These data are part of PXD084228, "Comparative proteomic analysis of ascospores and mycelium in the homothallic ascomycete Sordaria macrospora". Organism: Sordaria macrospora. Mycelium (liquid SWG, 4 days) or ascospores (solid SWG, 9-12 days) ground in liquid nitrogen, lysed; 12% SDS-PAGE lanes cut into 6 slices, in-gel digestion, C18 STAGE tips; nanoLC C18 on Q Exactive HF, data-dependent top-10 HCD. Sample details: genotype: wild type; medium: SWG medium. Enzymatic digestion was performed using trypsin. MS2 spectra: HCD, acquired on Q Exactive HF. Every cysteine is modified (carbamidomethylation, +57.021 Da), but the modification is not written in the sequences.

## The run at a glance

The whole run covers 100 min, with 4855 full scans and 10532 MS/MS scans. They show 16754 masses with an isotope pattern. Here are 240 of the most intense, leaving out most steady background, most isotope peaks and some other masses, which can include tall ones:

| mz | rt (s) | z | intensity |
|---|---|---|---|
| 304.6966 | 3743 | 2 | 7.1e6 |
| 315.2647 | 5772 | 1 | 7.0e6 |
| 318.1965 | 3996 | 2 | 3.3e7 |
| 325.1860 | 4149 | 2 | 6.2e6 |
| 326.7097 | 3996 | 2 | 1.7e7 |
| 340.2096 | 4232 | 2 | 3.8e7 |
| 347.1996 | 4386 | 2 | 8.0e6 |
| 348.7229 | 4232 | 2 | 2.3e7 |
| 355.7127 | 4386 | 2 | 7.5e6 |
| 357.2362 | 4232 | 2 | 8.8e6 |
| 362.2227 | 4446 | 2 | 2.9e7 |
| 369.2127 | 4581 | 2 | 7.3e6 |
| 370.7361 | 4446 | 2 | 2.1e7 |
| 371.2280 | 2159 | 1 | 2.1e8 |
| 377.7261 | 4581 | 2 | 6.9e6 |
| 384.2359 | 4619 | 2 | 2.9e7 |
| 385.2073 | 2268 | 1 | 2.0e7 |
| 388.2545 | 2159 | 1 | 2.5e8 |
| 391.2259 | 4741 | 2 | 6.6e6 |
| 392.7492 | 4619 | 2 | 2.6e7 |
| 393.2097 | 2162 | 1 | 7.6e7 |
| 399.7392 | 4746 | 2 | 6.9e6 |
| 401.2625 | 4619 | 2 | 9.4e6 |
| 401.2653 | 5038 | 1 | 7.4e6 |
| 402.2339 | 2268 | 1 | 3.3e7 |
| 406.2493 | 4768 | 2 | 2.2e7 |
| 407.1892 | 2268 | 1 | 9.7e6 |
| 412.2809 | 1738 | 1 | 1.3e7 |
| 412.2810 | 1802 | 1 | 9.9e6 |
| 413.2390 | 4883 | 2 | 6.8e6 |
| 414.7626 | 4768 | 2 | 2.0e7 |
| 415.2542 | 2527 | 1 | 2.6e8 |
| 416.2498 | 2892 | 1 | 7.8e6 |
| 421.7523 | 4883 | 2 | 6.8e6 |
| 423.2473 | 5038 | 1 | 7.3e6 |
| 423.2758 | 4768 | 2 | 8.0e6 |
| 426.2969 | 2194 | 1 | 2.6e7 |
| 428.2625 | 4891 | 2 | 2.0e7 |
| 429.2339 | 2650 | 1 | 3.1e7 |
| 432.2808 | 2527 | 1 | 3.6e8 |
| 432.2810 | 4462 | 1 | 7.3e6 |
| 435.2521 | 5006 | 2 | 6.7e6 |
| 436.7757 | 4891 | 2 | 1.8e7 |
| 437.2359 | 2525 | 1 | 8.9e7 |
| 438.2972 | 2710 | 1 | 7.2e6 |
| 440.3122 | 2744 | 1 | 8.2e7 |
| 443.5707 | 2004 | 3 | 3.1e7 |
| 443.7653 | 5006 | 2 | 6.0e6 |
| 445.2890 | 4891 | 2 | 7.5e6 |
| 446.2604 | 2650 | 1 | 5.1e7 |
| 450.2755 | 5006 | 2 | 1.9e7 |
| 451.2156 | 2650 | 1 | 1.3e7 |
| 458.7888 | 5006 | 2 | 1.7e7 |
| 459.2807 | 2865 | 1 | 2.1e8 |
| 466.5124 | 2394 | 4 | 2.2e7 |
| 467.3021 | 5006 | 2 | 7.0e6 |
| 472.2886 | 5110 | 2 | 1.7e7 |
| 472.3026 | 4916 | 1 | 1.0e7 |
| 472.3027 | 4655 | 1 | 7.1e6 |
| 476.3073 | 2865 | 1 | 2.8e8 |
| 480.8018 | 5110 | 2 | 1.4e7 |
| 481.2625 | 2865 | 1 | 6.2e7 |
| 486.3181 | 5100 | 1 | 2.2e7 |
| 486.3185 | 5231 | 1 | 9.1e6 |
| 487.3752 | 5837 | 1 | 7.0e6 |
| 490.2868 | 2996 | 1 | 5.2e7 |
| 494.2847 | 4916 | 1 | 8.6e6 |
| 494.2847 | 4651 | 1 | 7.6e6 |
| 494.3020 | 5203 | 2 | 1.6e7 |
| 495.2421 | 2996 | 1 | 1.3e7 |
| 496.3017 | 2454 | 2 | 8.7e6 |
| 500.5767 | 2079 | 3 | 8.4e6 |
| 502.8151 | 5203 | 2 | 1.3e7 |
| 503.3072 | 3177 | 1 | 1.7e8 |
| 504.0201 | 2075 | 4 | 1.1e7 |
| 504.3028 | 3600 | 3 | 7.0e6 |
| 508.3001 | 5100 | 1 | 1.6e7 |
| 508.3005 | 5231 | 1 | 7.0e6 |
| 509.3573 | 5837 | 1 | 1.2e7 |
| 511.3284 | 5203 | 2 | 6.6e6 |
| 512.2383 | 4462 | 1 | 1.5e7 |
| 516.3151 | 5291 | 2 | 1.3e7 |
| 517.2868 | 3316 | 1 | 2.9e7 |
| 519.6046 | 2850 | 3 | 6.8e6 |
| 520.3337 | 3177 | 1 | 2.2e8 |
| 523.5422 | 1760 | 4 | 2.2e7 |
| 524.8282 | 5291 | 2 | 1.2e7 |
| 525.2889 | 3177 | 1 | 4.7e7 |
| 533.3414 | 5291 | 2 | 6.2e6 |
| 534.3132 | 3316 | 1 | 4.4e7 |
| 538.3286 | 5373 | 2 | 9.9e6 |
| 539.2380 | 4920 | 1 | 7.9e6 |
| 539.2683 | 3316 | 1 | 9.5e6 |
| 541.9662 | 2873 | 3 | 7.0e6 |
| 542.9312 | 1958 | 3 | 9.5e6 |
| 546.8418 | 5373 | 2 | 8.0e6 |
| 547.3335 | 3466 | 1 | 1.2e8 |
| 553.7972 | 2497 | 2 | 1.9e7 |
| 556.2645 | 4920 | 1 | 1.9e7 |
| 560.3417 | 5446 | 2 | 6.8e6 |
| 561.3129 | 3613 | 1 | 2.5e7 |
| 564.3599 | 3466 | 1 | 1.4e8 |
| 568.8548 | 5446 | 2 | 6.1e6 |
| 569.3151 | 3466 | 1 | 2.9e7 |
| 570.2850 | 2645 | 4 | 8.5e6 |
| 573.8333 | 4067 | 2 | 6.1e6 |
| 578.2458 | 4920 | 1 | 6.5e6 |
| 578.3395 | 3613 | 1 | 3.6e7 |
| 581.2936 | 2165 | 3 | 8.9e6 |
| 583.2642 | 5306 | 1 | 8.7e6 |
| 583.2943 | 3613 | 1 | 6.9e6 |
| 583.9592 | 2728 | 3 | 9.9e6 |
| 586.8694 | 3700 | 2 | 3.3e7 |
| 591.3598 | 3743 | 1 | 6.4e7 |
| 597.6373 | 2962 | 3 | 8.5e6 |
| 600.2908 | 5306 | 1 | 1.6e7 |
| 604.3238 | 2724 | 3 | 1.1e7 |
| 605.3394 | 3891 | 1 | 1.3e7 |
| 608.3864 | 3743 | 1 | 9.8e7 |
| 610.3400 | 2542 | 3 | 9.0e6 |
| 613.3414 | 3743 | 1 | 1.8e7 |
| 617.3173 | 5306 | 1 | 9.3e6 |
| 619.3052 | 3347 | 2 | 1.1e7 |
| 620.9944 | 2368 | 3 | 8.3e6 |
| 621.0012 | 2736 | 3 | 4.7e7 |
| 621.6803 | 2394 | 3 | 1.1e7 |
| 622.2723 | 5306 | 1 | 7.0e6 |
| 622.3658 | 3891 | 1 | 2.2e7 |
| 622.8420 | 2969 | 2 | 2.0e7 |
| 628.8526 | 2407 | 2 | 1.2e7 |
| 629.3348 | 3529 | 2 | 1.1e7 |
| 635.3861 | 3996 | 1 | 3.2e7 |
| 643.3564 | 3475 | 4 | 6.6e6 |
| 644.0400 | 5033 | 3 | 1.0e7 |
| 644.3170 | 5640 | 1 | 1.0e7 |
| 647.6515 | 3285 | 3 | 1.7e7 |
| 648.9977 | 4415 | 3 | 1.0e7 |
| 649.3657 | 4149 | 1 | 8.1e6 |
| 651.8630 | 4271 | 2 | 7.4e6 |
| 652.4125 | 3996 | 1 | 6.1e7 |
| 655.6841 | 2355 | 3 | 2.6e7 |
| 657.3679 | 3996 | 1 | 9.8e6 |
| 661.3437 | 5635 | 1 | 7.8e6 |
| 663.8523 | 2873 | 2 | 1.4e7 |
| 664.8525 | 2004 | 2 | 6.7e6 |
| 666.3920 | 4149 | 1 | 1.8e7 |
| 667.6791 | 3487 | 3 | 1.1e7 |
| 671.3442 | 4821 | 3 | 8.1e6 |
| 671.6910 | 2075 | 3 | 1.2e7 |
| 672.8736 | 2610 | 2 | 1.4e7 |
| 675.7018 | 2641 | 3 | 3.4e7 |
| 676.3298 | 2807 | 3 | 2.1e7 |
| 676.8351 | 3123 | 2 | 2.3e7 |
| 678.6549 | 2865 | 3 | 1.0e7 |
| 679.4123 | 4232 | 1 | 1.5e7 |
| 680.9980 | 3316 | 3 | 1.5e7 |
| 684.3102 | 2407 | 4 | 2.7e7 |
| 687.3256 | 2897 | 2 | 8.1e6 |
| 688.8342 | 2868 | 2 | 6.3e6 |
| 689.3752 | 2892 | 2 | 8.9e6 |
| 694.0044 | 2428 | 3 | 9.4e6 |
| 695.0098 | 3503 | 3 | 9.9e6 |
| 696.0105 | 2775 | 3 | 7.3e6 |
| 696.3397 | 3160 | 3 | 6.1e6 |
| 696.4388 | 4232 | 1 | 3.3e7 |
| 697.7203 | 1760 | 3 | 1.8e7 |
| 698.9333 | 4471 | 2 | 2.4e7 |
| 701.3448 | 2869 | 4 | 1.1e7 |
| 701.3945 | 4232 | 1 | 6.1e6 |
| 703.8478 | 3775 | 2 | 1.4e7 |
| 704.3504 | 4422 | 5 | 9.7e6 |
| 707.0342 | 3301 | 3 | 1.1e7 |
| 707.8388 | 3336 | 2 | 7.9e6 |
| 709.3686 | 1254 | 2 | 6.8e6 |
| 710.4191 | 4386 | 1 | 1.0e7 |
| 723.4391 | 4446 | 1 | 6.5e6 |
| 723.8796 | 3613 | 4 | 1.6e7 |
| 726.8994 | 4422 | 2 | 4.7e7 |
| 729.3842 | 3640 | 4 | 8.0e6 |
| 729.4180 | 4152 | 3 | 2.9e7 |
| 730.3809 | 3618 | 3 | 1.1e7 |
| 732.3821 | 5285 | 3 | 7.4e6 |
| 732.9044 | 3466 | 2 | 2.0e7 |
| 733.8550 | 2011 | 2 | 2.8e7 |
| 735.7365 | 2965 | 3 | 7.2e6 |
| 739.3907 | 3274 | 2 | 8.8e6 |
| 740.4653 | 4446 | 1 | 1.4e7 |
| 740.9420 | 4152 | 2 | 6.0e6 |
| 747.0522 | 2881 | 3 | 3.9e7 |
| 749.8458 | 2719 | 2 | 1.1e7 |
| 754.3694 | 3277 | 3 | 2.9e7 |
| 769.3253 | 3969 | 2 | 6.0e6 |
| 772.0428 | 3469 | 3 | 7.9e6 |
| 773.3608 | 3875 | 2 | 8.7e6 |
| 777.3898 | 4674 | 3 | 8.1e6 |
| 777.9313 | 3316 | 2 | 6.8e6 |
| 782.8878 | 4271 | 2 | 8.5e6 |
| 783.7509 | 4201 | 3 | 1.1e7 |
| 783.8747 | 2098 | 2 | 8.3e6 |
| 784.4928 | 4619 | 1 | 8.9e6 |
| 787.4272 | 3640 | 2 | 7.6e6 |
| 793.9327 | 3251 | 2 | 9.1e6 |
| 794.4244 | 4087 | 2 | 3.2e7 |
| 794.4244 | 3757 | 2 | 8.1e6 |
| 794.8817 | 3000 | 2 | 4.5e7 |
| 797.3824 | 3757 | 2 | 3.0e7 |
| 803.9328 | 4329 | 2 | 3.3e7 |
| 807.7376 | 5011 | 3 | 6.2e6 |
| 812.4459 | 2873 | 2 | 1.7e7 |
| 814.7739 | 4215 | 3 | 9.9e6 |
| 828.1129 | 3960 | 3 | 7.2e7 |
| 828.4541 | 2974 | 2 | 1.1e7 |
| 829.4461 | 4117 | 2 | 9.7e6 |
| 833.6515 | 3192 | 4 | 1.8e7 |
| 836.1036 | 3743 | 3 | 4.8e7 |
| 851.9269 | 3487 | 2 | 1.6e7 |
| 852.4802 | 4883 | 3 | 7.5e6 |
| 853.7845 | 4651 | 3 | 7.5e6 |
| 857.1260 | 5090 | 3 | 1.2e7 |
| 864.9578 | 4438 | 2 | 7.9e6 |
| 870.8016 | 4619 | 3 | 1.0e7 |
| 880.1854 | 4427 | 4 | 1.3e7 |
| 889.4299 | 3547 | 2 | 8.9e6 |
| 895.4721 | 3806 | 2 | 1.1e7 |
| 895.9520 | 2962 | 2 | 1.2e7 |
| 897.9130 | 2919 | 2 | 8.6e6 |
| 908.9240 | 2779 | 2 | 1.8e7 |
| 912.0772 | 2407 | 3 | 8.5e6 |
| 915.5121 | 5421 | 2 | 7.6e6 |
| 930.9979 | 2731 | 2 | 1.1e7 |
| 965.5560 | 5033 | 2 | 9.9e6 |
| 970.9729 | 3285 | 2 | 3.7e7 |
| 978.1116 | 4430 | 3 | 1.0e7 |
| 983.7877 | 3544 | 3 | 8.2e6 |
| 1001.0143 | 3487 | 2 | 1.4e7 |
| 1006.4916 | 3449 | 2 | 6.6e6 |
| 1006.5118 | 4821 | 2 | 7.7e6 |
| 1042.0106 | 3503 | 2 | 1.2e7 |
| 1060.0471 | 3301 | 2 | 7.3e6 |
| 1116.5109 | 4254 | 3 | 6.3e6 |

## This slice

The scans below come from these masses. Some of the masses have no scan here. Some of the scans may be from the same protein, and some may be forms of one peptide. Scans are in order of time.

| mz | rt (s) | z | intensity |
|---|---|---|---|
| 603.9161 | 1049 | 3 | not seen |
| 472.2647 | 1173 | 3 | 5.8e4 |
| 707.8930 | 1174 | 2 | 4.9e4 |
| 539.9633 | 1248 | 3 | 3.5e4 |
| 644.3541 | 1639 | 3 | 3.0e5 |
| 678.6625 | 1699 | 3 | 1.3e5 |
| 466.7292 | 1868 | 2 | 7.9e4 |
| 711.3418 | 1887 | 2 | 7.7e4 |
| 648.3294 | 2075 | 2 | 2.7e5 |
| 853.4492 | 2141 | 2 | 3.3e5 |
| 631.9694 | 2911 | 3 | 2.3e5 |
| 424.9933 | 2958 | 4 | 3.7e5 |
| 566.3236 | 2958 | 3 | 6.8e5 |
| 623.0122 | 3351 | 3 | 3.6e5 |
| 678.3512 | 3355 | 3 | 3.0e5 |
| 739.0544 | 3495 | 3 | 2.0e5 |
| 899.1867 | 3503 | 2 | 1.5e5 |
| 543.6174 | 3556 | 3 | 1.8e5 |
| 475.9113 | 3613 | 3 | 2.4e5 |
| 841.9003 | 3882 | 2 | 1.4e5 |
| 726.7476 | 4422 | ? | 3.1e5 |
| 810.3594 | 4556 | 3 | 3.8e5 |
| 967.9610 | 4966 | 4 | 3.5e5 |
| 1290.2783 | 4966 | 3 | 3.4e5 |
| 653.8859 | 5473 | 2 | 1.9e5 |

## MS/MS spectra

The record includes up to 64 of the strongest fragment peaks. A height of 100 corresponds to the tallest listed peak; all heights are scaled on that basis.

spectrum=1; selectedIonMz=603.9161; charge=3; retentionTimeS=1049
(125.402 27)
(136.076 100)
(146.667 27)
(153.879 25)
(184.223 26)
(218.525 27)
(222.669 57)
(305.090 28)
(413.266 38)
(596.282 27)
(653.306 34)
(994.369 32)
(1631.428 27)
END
Likeliest peptide: YGRDDEEEYGGGGYSR [toss-up, 60%]
From: Uncharacterized protein (SMACR_02856, A0A8S8ZPR3), if the peptide is right
Ion assignments: 136.076 = immonium Y, 596.282 = y6, 653.306 = y7, 994.369 = b8

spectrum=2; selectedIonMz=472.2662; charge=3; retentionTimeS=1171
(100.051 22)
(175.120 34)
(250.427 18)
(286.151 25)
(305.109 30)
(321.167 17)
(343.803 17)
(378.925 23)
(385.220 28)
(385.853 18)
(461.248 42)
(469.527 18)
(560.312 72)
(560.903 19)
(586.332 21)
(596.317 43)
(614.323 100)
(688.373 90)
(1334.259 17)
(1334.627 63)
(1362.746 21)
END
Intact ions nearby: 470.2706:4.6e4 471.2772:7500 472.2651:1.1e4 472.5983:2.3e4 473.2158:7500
Likeliest peptide: RLDQTIQVSAQR [near certain, 99%]
From: ABC transporter domain-containing protein (SMACR_00638, A0A8S8ZE05)
Ion assignments: 175.120 = y1, 286.151 = y2-NH3, 385.220 = b3, 461.248 = y4, 560.312 = y5, 586.332 = a5, 596.317 = b5-H2O, 614.323 = b5, 688.373 = y6

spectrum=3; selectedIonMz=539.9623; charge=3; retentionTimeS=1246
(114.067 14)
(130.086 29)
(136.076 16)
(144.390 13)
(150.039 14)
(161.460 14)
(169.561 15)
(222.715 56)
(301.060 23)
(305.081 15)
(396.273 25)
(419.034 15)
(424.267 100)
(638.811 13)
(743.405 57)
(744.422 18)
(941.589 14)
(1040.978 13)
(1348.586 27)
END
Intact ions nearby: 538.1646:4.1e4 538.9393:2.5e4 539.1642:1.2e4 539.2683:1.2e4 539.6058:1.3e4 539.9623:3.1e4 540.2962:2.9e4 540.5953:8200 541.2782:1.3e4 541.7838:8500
Likeliest peptide: RGPLPPQEPTEQIR [toss-up, 60%]
From: RRM domain-containing protein (SMACR_01892, A0A8S8ZT56), if the peptide is right
Ion assignments: 396.273 = a4, 424.267 = b4, 743.405 = y6

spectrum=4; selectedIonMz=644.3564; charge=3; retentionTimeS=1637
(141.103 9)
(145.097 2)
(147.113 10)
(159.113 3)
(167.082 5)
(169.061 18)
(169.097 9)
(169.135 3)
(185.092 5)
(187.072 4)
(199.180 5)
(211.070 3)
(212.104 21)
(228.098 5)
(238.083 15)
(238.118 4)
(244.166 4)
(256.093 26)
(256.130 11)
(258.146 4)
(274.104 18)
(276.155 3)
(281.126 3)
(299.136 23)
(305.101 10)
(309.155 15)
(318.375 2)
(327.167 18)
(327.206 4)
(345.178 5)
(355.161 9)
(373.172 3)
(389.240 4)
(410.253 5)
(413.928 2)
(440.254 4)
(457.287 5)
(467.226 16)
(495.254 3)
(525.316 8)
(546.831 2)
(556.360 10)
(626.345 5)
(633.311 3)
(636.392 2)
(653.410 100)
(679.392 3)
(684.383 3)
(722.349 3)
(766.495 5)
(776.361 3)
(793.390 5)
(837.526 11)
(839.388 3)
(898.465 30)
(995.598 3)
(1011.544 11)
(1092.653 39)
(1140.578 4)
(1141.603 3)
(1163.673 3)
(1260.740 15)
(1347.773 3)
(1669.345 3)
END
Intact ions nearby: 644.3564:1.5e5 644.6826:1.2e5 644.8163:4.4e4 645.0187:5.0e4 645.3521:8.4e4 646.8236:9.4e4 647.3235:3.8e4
Likeliest peptide: EGSVPNSPAPSAALPVGRPK [very likely, 90%]
From: RRM domain-containing protein (SMACR_01892, A0A8S8ZT56)
Ion assignments: 141.103 = internal PA-CO, 147.113 = y1, 167.082 = internal SP-H2O, 169.061 = b2-H2O, 169.097 = internal PA, 185.092 = internal SP, 187.072 = b2, 212.104 = internal PN, 238.118 = internal SPA-H2O, 244.166 = y2, 256.093 = b3-H2O, 256.130 = internal SPA, 274.104 = b3, 281.126 = internal PNS-H2O, 299.136 = internal PNS, 327.167 = internal APSA, 327.206 = y6++, 345.178 = a4, 355.161 = b4-H2O, 373.172 = b4, 410.253 = internal PVGR, 440.254 = internal PSAAL, 457.287 = y4, 467.226 = internal PNSPA, 495.254 = internal PAPSAA, 546.831 = y11++, 556.360 = y5, 653.410 = y6, 766.495 = y7, 837.526 = y8, 839.388 = b9, 995.598 = y10, 1092.653 = y11, 1260.740 = y13, 1347.773 = y14

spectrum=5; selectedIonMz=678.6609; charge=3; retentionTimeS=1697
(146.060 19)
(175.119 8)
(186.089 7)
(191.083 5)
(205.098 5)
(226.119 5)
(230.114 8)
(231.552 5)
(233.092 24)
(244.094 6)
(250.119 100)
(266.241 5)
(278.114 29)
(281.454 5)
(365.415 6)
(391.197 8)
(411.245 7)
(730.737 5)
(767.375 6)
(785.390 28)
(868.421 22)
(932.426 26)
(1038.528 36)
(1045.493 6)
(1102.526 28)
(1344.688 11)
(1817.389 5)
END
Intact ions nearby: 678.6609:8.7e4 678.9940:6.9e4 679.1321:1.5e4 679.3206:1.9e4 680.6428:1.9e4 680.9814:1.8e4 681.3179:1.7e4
Likeliest peptide: NYIANENLGIM[Oxidation]SSAEHVR [very likely, 90%]
From: Uncharacterized protein (SMACR_02856, A0A8S8ZPR3)
Ion assignments: 175.119 = y1, 186.089 = internal AN, 244.094 = internal NE, 250.119 = a2, 278.114 = b2, 391.197 = b3, 411.245 = y3, 767.375 = y7-H2O, 785.390 = y7, 868.421 = y8-CH4SO, 932.426 = y8, 1038.528 = y10-CH4SO, 1102.526 = y10

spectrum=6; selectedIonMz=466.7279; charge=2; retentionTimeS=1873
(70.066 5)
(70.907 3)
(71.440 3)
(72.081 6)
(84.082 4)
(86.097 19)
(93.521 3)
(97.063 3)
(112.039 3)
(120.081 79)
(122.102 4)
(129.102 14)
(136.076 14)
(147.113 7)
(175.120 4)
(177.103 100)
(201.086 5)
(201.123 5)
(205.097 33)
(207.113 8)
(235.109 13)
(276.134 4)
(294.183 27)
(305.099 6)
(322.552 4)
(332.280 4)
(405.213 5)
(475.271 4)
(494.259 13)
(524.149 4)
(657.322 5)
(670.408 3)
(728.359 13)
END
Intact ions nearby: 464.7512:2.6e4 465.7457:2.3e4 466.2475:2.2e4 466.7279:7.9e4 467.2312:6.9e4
Likeliest peptide: GFAYAEFK [near certain, 99%]
From: RRM domain-containing protein (SMACR_01892, A0A8S8ZT56)
Ion assignments: 84.082 = immonium K-NH3, 120.081 = immonium F, 129.102 = y1-H2O, 136.076 = immonium Y, 147.113 = y1, 177.103 = a2, 201.086 = internal AE, 205.097 = b2, 207.113 = internal AY-CO, 235.109 = internal AY, 276.134 = b3, 294.183 = y2, 405.213 = y3-H2O, 494.259 = y4, 657.322 = y5, 728.359 = y6

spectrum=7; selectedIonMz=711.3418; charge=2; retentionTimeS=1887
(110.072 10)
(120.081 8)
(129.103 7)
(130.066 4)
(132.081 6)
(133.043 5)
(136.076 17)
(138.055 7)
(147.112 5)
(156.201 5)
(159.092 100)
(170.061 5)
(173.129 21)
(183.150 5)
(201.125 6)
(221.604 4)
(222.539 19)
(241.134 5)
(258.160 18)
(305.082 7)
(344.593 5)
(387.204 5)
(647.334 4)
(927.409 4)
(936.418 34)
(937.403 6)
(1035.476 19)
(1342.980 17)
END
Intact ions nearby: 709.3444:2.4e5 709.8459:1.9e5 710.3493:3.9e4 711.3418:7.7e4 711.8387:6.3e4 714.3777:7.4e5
Likeliest peptide: SLWVCENGTVEK [very likely, 90%]
From: ABC transporter domain-containing protein (SMACR_00638, A0A8S8ZE05)
Ion assignments: 129.103 = y1-H2O, 133.043 = immonium C(cam), 147.112 = y1, 159.092 = immonium W, 173.129 = a2, 201.125 = b2, 387.204 = b3, 647.334 = y6, 936.418 = y8, 1035.476 = y9

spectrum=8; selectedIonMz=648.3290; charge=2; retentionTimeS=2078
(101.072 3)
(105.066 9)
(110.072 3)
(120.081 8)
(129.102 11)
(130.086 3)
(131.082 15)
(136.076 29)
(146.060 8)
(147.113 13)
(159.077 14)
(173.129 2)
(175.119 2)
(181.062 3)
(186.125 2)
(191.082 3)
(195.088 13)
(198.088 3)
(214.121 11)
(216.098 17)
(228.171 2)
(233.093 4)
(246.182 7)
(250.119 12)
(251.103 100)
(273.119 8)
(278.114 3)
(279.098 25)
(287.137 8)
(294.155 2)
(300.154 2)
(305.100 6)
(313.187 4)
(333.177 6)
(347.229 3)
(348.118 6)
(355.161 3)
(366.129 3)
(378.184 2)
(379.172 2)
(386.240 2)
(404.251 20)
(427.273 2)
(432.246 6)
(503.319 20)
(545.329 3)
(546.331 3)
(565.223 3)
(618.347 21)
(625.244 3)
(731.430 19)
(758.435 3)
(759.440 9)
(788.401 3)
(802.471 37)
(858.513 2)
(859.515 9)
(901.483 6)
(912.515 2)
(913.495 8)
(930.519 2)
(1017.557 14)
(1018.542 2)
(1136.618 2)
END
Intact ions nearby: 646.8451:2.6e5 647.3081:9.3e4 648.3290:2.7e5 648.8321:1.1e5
Likeliest peptide: DYSQAIDVGTVK [near certain, 99%]
From: Uncharacterized protein (SMACR_02856, A0A8S8ZPR3)
Ion assignments: 101.072 = immonium Q, 129.102 = y1-H2O, 130.086 = y1-NH3, 136.076 = immonium Y, 147.113 = y1, 198.088 = internal SQ-H2O, 216.098 = internal SQ, 228.171 = y2-H2O, 246.182 = y2, 251.103 = a2, 279.098 = b2, 287.137 = internal SQA, 300.154 = internal AID, 313.187 = internal QAI, 347.229 = y3, 348.118 = b3-H2O, 366.129 = b3, 386.240 = y4-H2O, 404.251 = y4, 503.319 = y5, 565.223 = b5, 618.347 = y6, 731.430 = y7, 802.471 = y8, 912.515 = y9-H2O, 913.495 = y9-NH3, 930.519 = y9, 1017.557 = y10
Probably mixed in: SANYVNVIVADK (2+, m/z 646.85): 159.077 = b2, 273.119 = b3, 333.177 = y3, 432.246 = y4, 545.329 = y5

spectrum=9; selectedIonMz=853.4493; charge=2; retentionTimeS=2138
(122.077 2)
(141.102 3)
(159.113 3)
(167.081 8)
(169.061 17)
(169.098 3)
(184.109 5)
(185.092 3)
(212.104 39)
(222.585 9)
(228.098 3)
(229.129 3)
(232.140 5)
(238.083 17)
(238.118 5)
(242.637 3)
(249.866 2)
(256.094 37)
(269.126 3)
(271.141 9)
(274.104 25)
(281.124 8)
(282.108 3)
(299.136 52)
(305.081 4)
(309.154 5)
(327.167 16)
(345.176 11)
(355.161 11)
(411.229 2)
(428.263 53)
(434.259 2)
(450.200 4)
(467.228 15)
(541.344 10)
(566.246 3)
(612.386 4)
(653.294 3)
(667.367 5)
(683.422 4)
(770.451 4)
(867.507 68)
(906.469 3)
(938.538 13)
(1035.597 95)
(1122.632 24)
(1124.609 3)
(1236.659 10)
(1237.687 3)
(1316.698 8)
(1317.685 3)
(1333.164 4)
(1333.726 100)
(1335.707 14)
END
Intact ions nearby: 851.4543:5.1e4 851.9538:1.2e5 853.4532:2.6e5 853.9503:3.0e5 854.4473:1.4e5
Compared with scan 4, this peptide measures about 225.16 Da lighter. Shared peaks include scan 4's b3. Shifted by that mass, divided by the ion's charge: that scan's y7 to 541.344 (y5 here), y10 to 770.451 (y8 here), y11 to 867.507 (y9 here), y11++ to 434.259 (y9++ here), y13 to 1035.597 (y11 here).
Likeliest peptide: EGSVPNSPAPSAALPVGR [near certain, 99%]
From: RRM domain-containing protein (SMACR_01892, A0A8S8ZT56)
Ion assignments: 141.102 = internal PA-CO, 167.081 = internal SP-H2O, 169.061 = b2-H2O, 169.098 = internal PA, 184.109 = internal PN-CO, 185.092 = internal SP, 212.104 = internal PN, 232.140 = y2, 256.094 = b3-H2O, 274.104 = b3, 281.124 = internal PNS-H2O, 299.136 = internal PNS, 327.167 = internal APSA, 355.161 = b4-H2O, 428.263 = y4, 434.259 = y9++, 467.228 = internal PNSPA, 541.344 = y5, 612.386 = y6, 653.294 = b7-H2O, 667.367 = y14++, 683.422 = y7, 770.451 = y8, 867.507 = y9, 938.538 = y10, 1035.597 = y11, 1122.632 = y12, 1236.659 = y13, 1316.698 = y14-NH3, 1333.726 = y14

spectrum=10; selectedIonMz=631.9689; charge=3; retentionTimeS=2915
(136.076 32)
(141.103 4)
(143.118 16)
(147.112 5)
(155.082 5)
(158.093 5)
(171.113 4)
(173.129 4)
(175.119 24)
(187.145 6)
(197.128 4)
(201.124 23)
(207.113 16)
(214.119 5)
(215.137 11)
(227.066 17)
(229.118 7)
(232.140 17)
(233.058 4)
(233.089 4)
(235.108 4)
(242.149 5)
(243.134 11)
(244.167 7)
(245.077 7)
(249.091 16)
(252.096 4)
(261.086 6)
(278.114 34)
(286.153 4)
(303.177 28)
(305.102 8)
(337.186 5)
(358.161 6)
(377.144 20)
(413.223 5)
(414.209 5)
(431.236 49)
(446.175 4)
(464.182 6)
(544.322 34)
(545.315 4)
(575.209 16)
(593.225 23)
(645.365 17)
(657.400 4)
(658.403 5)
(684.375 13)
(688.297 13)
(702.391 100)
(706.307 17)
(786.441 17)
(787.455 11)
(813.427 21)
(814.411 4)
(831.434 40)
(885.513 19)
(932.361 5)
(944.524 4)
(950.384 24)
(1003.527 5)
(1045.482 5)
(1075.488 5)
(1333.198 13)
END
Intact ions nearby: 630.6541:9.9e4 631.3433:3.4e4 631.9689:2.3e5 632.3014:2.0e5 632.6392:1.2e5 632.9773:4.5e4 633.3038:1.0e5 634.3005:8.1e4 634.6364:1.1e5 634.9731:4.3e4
Likeliest peptide: M[Oxidation]TQSEIEDLEGTLQAGR [near certain, 99%]
From: Uncharacterized protein (SMACR_02856, A0A8S8ZPR3)
Ion assignments: 158.093 = y1-NH3, 175.119 = y1, 187.145 = internal TL-CO, 197.128 = internal TL-H2O, 201.124 = internal DL-CO, 215.137 = internal TL, 227.066 = internal ED-H2O, 229.118 = internal DL, 232.140 = y2, 242.149 = internal LQ, 243.134 = internal EI, 245.077 = internal ED, 249.091 = b2, 286.153 = y3-NH3, 303.177 = y3, 358.161 = internal IED, 377.144 = b3, 413.223 = y4-H2O, 414.209 = y4-NH3, 431.236 = y4, 446.175 = b4-H2O, 464.182 = b4, 544.322 = y5, 575.209 = b5-H2O, 593.225 = b5, 645.365 = y6, 684.375 = y7-H2O, 688.297 = b6-H2O, 702.391 = y7, 706.307 = b6, 813.427 = y8-H2O, 814.411 = y8-NH3, 831.434 = y8, 932.361 = b8-H2O, 944.524 = y9, 950.384 = b8

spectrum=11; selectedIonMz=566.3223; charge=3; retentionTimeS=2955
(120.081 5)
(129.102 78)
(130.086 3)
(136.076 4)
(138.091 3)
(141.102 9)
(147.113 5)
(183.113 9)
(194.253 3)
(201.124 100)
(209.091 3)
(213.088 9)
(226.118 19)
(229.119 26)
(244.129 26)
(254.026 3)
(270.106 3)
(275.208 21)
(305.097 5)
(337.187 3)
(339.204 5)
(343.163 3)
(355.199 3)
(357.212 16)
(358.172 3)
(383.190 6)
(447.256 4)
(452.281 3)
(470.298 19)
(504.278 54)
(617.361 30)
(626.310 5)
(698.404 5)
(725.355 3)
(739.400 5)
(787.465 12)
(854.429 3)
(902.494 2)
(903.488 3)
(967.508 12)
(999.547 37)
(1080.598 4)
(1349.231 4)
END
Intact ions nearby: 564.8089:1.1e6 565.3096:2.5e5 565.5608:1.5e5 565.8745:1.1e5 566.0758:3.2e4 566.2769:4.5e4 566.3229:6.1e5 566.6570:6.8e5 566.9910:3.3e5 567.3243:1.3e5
Likeliest peptide: DLLDKIPDGLIGGDKK [near certain, 99%]
From: Uncharacterized protein (SMACR_02856, A0A8S8ZPR3)
Ion assignments: 129.102 = y1-H2O, 130.086 = y1-NH3, 147.113 = y1, 201.124 = a2, 213.088 = internal PD, 229.119 = b2, 244.129 = y5-NH3++, 270.106 = internal PDG, 275.208 = y2, 343.163 = internal IGGD, 357.212 = y7-NH3++, 358.172 = internal GGDK, 383.190 = internal IPDG, 447.256 = y4, 470.298 = internal LLDK, 504.278 = y5, 617.361 = y6, 698.404 = b6, 787.465 = y8, 902.494 = y9, 967.508 = b9, 999.547 = y10, 1080.598 = b10

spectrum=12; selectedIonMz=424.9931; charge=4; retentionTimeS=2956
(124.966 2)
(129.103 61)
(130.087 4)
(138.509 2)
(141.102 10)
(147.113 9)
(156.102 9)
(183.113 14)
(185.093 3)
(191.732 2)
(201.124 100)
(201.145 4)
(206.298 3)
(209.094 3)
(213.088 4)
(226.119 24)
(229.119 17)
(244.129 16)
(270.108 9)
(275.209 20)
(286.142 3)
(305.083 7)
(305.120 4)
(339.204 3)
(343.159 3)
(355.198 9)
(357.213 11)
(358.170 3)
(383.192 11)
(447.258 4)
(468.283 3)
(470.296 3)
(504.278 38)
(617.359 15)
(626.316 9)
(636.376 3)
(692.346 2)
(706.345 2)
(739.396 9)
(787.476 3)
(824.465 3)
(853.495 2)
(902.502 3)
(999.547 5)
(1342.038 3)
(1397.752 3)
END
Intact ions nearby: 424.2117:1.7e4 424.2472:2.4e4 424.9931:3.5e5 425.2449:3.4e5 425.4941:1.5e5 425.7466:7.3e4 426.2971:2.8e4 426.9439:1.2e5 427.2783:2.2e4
Same neutral mass as scan 11, at another charge and at about the same time. Shared peaks include scan 11's y1, y2, y4, y5, y6, y8, y9 and y10.
Likeliest peptide: DLLDKIPDGLIGGDKK [near certain, 99%]
From: Uncharacterized protein (SMACR_02856, A0A8S8ZPR3)
Ion assignments: 129.103 = y1-H2O, 130.087 = y1-NH3, 147.113 = y1, 185.093 = internal PD-CO, 201.124 = a2, 213.088 = internal PD, 229.119 = b2, 244.129 = y5-NH3++, 270.108 = internal PDG, 275.209 = y2, 286.142 = internal DGL, 343.159 = internal IGGD, 357.213 = y7-NH3++, 358.170 = internal GGDK, 383.192 = internal IPDG, 447.258 = y4, 470.296 = internal LLDK, 504.278 = y5, 617.359 = y6, 787.476 = y8, 902.502 = y9, 999.547 = y10

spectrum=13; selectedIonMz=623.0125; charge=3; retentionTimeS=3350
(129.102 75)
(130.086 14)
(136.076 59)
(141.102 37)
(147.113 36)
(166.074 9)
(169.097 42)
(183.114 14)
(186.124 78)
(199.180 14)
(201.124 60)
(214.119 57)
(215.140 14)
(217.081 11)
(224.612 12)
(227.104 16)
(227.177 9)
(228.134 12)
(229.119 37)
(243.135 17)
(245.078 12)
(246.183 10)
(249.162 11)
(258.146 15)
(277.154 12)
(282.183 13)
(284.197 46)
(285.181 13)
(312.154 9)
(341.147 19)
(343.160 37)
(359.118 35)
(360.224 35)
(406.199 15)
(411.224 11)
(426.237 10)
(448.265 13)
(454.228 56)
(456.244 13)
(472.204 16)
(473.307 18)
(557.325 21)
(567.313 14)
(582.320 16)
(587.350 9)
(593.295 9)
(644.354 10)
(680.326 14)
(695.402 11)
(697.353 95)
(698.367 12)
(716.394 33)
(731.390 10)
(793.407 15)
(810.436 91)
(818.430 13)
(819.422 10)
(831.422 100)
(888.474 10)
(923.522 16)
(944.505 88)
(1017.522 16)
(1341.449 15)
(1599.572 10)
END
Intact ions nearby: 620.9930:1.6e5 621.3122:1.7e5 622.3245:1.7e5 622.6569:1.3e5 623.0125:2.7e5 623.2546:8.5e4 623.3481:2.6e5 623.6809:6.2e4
Likeliest peptide: DLKPENLLLDENLNVK [near certain, 99%]
From: non-specific serine/threonine protein kinase (SMACR_03134, A0A8S9A0L4)
Ion assignments: 129.102 = y1-H2O, 130.086 = y1-NH3, 147.113 = y1, 199.180 = internal LL-CO, 201.124 = a2, 217.081 = internal DE-CO, 227.104 = internal PE, 227.177 = internal LL, 228.134 = internal NL, 229.119 = b2, 245.078 = internal DE, 246.183 = y2, 341.147 = internal PEN, 359.118 = internal DEN, 360.224 = y3, 454.228 = internal PENL, 472.204 = internal LDEN, 473.307 = y4, 567.313 = b10-H2O++, 587.350 = y5, 680.326 = b6-NH3, 697.353 = b6, 716.394 = y6, 793.407 = b7-NH3, 810.436 = b7, 831.422 = y7, 923.522 = b8, 944.505 = y8
Probably mixed in: NVELYVLDTSSSPALEK (3+, m/z 622.33): 214.119 = b2, 343.160 = b3, 456.244 = b4, 731.390 = y7, 818.430 = y8

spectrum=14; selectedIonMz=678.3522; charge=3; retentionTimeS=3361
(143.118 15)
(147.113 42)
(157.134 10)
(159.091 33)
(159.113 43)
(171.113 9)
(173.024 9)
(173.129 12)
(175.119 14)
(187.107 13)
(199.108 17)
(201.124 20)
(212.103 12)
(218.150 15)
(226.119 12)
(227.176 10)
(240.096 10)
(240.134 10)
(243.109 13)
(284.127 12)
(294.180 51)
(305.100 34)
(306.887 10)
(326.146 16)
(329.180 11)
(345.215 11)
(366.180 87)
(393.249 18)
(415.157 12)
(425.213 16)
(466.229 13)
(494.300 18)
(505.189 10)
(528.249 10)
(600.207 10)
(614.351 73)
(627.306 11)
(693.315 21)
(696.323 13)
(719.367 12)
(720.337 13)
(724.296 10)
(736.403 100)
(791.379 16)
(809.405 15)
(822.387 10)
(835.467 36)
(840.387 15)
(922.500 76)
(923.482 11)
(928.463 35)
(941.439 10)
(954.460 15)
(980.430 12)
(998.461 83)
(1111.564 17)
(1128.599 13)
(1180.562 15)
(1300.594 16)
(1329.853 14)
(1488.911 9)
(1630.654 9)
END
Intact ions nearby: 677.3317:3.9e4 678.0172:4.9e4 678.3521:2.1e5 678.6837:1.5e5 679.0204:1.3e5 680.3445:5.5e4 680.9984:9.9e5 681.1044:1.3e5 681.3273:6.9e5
Likeliest peptide: DLHPETFTGLSVNQTVFK [near certain, 99%]
From: Probable vacuolar protein sorting-associated protein 16 homolog (SMACR_00085, A0A8S8ZK09)
Ion assignments: 143.118 = internal GL-CO, 147.113 = y1, 159.113 = internal SV-CO, 171.113 = internal GL, 187.107 = internal SV, 201.124 = a2, 243.109 = internal NQ, 294.180 = y2, 329.180 = internal QTV, 366.180 = b3, 393.249 = y3, 494.300 = y4, 693.315 = b6, 719.367 = y6-NH3, 736.403 = y6, 822.387 = b7-H2O, 835.467 = y7, 840.387 = b7, 922.500 = y8, 941.439 = b8, 998.461 = b9, 1180.562 = b11-H2O

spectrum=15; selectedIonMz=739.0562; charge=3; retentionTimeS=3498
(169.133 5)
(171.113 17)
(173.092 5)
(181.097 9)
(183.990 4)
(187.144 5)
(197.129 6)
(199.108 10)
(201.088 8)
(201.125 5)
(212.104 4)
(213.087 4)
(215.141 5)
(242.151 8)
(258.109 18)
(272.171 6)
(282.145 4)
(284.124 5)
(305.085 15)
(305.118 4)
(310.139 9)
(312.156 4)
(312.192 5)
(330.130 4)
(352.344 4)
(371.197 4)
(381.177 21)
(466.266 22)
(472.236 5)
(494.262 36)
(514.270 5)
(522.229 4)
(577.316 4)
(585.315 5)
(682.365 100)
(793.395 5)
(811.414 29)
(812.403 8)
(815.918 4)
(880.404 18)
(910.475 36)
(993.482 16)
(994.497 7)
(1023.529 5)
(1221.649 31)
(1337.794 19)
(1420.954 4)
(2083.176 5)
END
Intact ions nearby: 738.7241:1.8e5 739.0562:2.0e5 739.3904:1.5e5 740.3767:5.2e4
Likeliest peptide: AEGLEPPDAIPTIVEPANQPR at M+1 [near certain, 99%]
From: non-specific serine/threonine protein kinase (SMACR_03134, A0A8S9A0L4)
Ion assignments: 171.113 = internal GL, 173.092 = a2, 181.097 = internal PT-H2O, 187.144 = internal TI-CO, 197.129 = internal TI-H2O, 199.108 = internal PT, 201.088 = b2, 213.087 = internal PD, 215.141 = internal TI, 258.109 = b3, 272.171 = y2, 284.124 = internal PDA, 310.139 = internal PPD, 312.192 = internal IPT, 371.197 = b4, 381.177 = internal PPDA, 494.262 = internal PPDAI, 514.270 = y4, 585.315 = y5, 682.365 = y6, 793.395 = y7-H2O, 811.414 = y7, 880.404 = b9, 910.475 = y8, 993.482 = b10, 1221.649 = y11

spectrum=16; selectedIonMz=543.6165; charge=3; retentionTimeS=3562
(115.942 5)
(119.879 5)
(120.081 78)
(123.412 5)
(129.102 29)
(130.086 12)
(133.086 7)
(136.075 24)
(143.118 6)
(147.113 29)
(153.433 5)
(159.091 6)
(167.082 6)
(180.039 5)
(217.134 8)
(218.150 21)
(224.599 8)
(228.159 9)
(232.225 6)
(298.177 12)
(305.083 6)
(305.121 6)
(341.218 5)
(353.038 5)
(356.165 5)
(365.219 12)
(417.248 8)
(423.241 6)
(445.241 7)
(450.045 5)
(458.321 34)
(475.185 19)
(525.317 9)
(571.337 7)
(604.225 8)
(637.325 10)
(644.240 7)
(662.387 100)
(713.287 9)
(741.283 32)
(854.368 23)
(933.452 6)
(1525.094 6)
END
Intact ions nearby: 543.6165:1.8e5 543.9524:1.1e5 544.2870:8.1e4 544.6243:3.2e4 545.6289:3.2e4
Likeliest peptide: LPFDDEHIPSLFAK [very likely, 90%]
From: non-specific serine/threonine protein kinase (SMACR_03134, A0A8S9A0L4)
Ion assignments: 120.081 = immonium F, 129.102 = y1-H2O, 130.086 = y1-NH3, 147.113 = y1, 218.150 = y2, 298.177 = internal IPS, 365.219 = y3, 445.241 = internal PSLF, 475.185 = internal PFDD, 604.225 = internal PFDDE, 662.387 = y6, 741.283 = internal PFDDEH, 854.368 = b7

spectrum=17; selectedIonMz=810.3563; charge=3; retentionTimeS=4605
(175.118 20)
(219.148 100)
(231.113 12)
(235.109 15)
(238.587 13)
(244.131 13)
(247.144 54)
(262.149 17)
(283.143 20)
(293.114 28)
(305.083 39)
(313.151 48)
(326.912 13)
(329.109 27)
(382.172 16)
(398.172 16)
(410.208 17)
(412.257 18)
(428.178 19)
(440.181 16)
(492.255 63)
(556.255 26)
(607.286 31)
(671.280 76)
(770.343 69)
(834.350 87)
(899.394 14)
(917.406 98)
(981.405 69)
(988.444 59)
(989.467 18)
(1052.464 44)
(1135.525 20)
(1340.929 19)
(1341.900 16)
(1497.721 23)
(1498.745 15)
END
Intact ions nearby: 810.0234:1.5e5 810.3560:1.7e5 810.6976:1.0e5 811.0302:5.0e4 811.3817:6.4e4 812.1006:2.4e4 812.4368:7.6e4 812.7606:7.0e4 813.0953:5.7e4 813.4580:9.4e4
Likeliest peptide: unassigned

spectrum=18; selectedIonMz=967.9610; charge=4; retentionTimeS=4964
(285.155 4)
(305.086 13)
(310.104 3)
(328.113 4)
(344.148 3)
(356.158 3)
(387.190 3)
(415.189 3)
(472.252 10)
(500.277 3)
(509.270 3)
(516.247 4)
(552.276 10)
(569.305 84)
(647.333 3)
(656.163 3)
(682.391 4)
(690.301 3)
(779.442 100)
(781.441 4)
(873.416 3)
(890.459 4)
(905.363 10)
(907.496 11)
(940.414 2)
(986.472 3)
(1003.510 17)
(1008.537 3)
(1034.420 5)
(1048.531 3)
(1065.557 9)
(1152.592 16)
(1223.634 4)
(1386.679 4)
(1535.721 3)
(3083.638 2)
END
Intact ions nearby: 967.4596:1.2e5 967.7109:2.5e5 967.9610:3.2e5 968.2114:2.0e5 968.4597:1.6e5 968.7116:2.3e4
Likeliest peptide: LSLGEFLNEPSFGGSWADEVEDTYASGTQPLPPAER at M+2 [very likely, 90%]
From: RRM domain-containing protein (SMACR_01892, A0A8S8ZT56)
Ion assignments: 285.155 = y5++, 472.252 = y4, 500.277 = b5, 552.276 = y5-NH3, 569.305 = y5, 647.333 = b6, 682.391 = y6, 779.442 = y7, 890.459 = y8-NH3, 907.496 = y8, 986.472 = b9-NH3, 1003.510 = b9, 1008.537 = y9, 1048.531 = y10-NH3, 1065.557 = y10, 1152.592 = y11, 1223.634 = y12, 1386.679 = y13, 1535.721 = b15

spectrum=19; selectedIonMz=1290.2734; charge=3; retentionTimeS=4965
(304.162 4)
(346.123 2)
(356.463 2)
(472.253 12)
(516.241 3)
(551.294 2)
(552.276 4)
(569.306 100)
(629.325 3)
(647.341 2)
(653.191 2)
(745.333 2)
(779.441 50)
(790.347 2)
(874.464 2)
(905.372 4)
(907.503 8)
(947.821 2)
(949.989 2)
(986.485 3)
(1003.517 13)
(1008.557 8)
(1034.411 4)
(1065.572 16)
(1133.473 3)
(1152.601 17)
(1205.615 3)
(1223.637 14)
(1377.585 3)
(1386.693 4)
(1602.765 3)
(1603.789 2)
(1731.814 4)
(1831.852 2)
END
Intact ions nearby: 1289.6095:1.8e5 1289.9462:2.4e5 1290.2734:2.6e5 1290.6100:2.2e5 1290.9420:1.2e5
Likeliest peptide: LSLGEFLNEPSFGGSWADEVEDTYASGTQPLPPAER at M+2 [very likely, 90%]
From: RRM domain-containing protein (SMACR_01892, A0A8S8ZT56)
Ion assignments: 304.162 = y2, 346.123 = internal EDT, 472.253 = y4, 551.294 = y5-H2O, 552.276 = y5-NH3, 569.306 = y5, 629.325 = b6-H2O, 647.341 = b6, 779.441 = y7, 874.464 = b8, 907.503 = y8, 986.485 = b9-NH3, 1003.517 = b9, 1008.557 = y9, 1065.572 = y10, 1152.601 = y11, 1205.615 = y12-H2O, 1223.637 = y12, 1386.693 = y13, 1602.765 = y15, 1731.814 = y16

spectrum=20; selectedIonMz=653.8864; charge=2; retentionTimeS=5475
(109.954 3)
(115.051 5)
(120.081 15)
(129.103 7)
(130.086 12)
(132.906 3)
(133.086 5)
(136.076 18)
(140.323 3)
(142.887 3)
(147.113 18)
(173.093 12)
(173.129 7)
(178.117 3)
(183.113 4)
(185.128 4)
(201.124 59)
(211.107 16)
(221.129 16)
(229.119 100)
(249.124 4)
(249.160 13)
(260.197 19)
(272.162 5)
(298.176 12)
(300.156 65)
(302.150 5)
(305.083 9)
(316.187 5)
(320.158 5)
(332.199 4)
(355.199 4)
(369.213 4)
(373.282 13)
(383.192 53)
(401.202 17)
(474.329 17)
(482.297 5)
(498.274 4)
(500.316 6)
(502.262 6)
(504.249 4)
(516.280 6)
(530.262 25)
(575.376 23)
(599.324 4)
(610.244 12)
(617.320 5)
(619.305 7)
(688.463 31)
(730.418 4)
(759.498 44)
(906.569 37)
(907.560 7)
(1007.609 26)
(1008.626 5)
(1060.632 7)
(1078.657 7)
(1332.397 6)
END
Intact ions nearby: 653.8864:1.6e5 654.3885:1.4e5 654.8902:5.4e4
Likeliest peptide: no peptide assigned

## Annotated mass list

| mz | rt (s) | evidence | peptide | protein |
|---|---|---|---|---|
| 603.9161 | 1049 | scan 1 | YGRDDEEEYGGGGYSR (uncertain) | Uncharacterized protein (A0A8S8ZPR3), if the peptide is right |
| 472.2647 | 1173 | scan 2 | RLDQTIQVSAQR | ABC transporter domain-containing protein (A0A8S8ZE05) |
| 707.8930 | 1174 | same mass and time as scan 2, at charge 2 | RLDQTIQVSAQR | ABC transporter domain-containing protein (A0A8S8ZE05) |
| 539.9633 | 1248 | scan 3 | RGPLPPQEPTEQIR (uncertain) | RRM domain-containing protein (A0A8S8ZT56), if the peptide is right |
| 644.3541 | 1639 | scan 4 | EGSVPNSPAPSAALPVGRPK | RRM domain-containing protein (A0A8S8ZT56) |
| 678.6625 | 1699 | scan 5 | NYIANENLGIM[Oxidation]SSAEHVR | Uncharacterized protein (A0A8S8ZPR3) |
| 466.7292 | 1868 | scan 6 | GFAYAEFK | RRM domain-containing protein (A0A8S8ZT56) |
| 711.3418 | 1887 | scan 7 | SLWVCENGTVEK | ABC transporter domain-containing protein (A0A8S8ZE05) |
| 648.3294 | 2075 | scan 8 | DYSQAIDVGTVK | Uncharacterized protein (A0A8S8ZPR3) |
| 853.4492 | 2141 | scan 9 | EGSVPNSPAPSAALPVGR | RRM domain-containing protein (A0A8S8ZT56) |
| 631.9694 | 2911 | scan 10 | M[Oxidation]TQSEIEDLEGTLQAGR | Uncharacterized protein (A0A8S8ZPR3) |
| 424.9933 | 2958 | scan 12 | DLLDKIPDGLIGGDKK | Uncharacterized protein (A0A8S8ZPR3) |
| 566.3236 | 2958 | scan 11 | DLLDKIPDGLIGGDKK | Uncharacterized protein (A0A8S8ZPR3) |
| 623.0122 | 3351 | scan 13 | DLKPENLLLDENLNVK | non-specific serine/threonine protein kinase (A0A8S9A0L4) |
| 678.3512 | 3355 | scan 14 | DLHPETFTGLSVNQTVFK | Probable vacuolar protein sorting-associated protein 16 homolog (A0A8S8ZK09) |
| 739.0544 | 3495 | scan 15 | AEGLEPPDAIPTIVEPANQPR at M+1 | non-specific serine/threonine protein kinase (A0A8S9A0L4) |
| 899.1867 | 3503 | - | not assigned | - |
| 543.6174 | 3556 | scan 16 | LPFDDEHIPSLFAK | non-specific serine/threonine protein kinase (A0A8S9A0L4) |
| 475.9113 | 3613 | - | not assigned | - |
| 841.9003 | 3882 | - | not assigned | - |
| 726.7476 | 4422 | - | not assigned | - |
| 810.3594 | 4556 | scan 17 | not assigned | - |
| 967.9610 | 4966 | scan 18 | LSLGEFLNEPSFGGSWADEVEDTYASGTQPLPPAER at M+2 | RRM domain-containing protein (A0A8S8ZT56) |
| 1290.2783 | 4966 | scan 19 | LSLGEFLNEPSFGGSWADEVEDTYASGTQPLPPAER at M+2 | RRM domain-containing protein (A0A8S8ZT56) |
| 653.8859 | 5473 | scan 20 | not assigned | - |

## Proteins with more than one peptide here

- Scans 2 and 7: 2 peptides of ABC transporter domain-containing protein (SMACR_00638, A0A8S8ZE05). These scans cover residues 96-107 and 713-724 of its 749 residues.
- Scans 4, 6, 9, 18 and 19: 4 peptides of RRM domain-containing protein (SMACR_01892, A0A8S8ZT56). These scans cover residues 11-46, 122-129 and 305-324 of its 562 residues. Scan 3 may belong here too.
- Scans 5, 8, 10, 11 and 12: 4 peptides of Uncharacterized protein (SMACR_02856, A0A8S8ZPR3). These scans cover residues 81-92, 173-190, 292-308 and 317-332 of its 794 residues. Scan 1 may belong here too.
- Scans 13, 15 and 16: 3 peptides of non-specific serine/threonine protein kinase (SMACR_03134, A0A8S9A0L4). These scans cover residues 198-213, 271-284 and 481-501 of its 720 residues.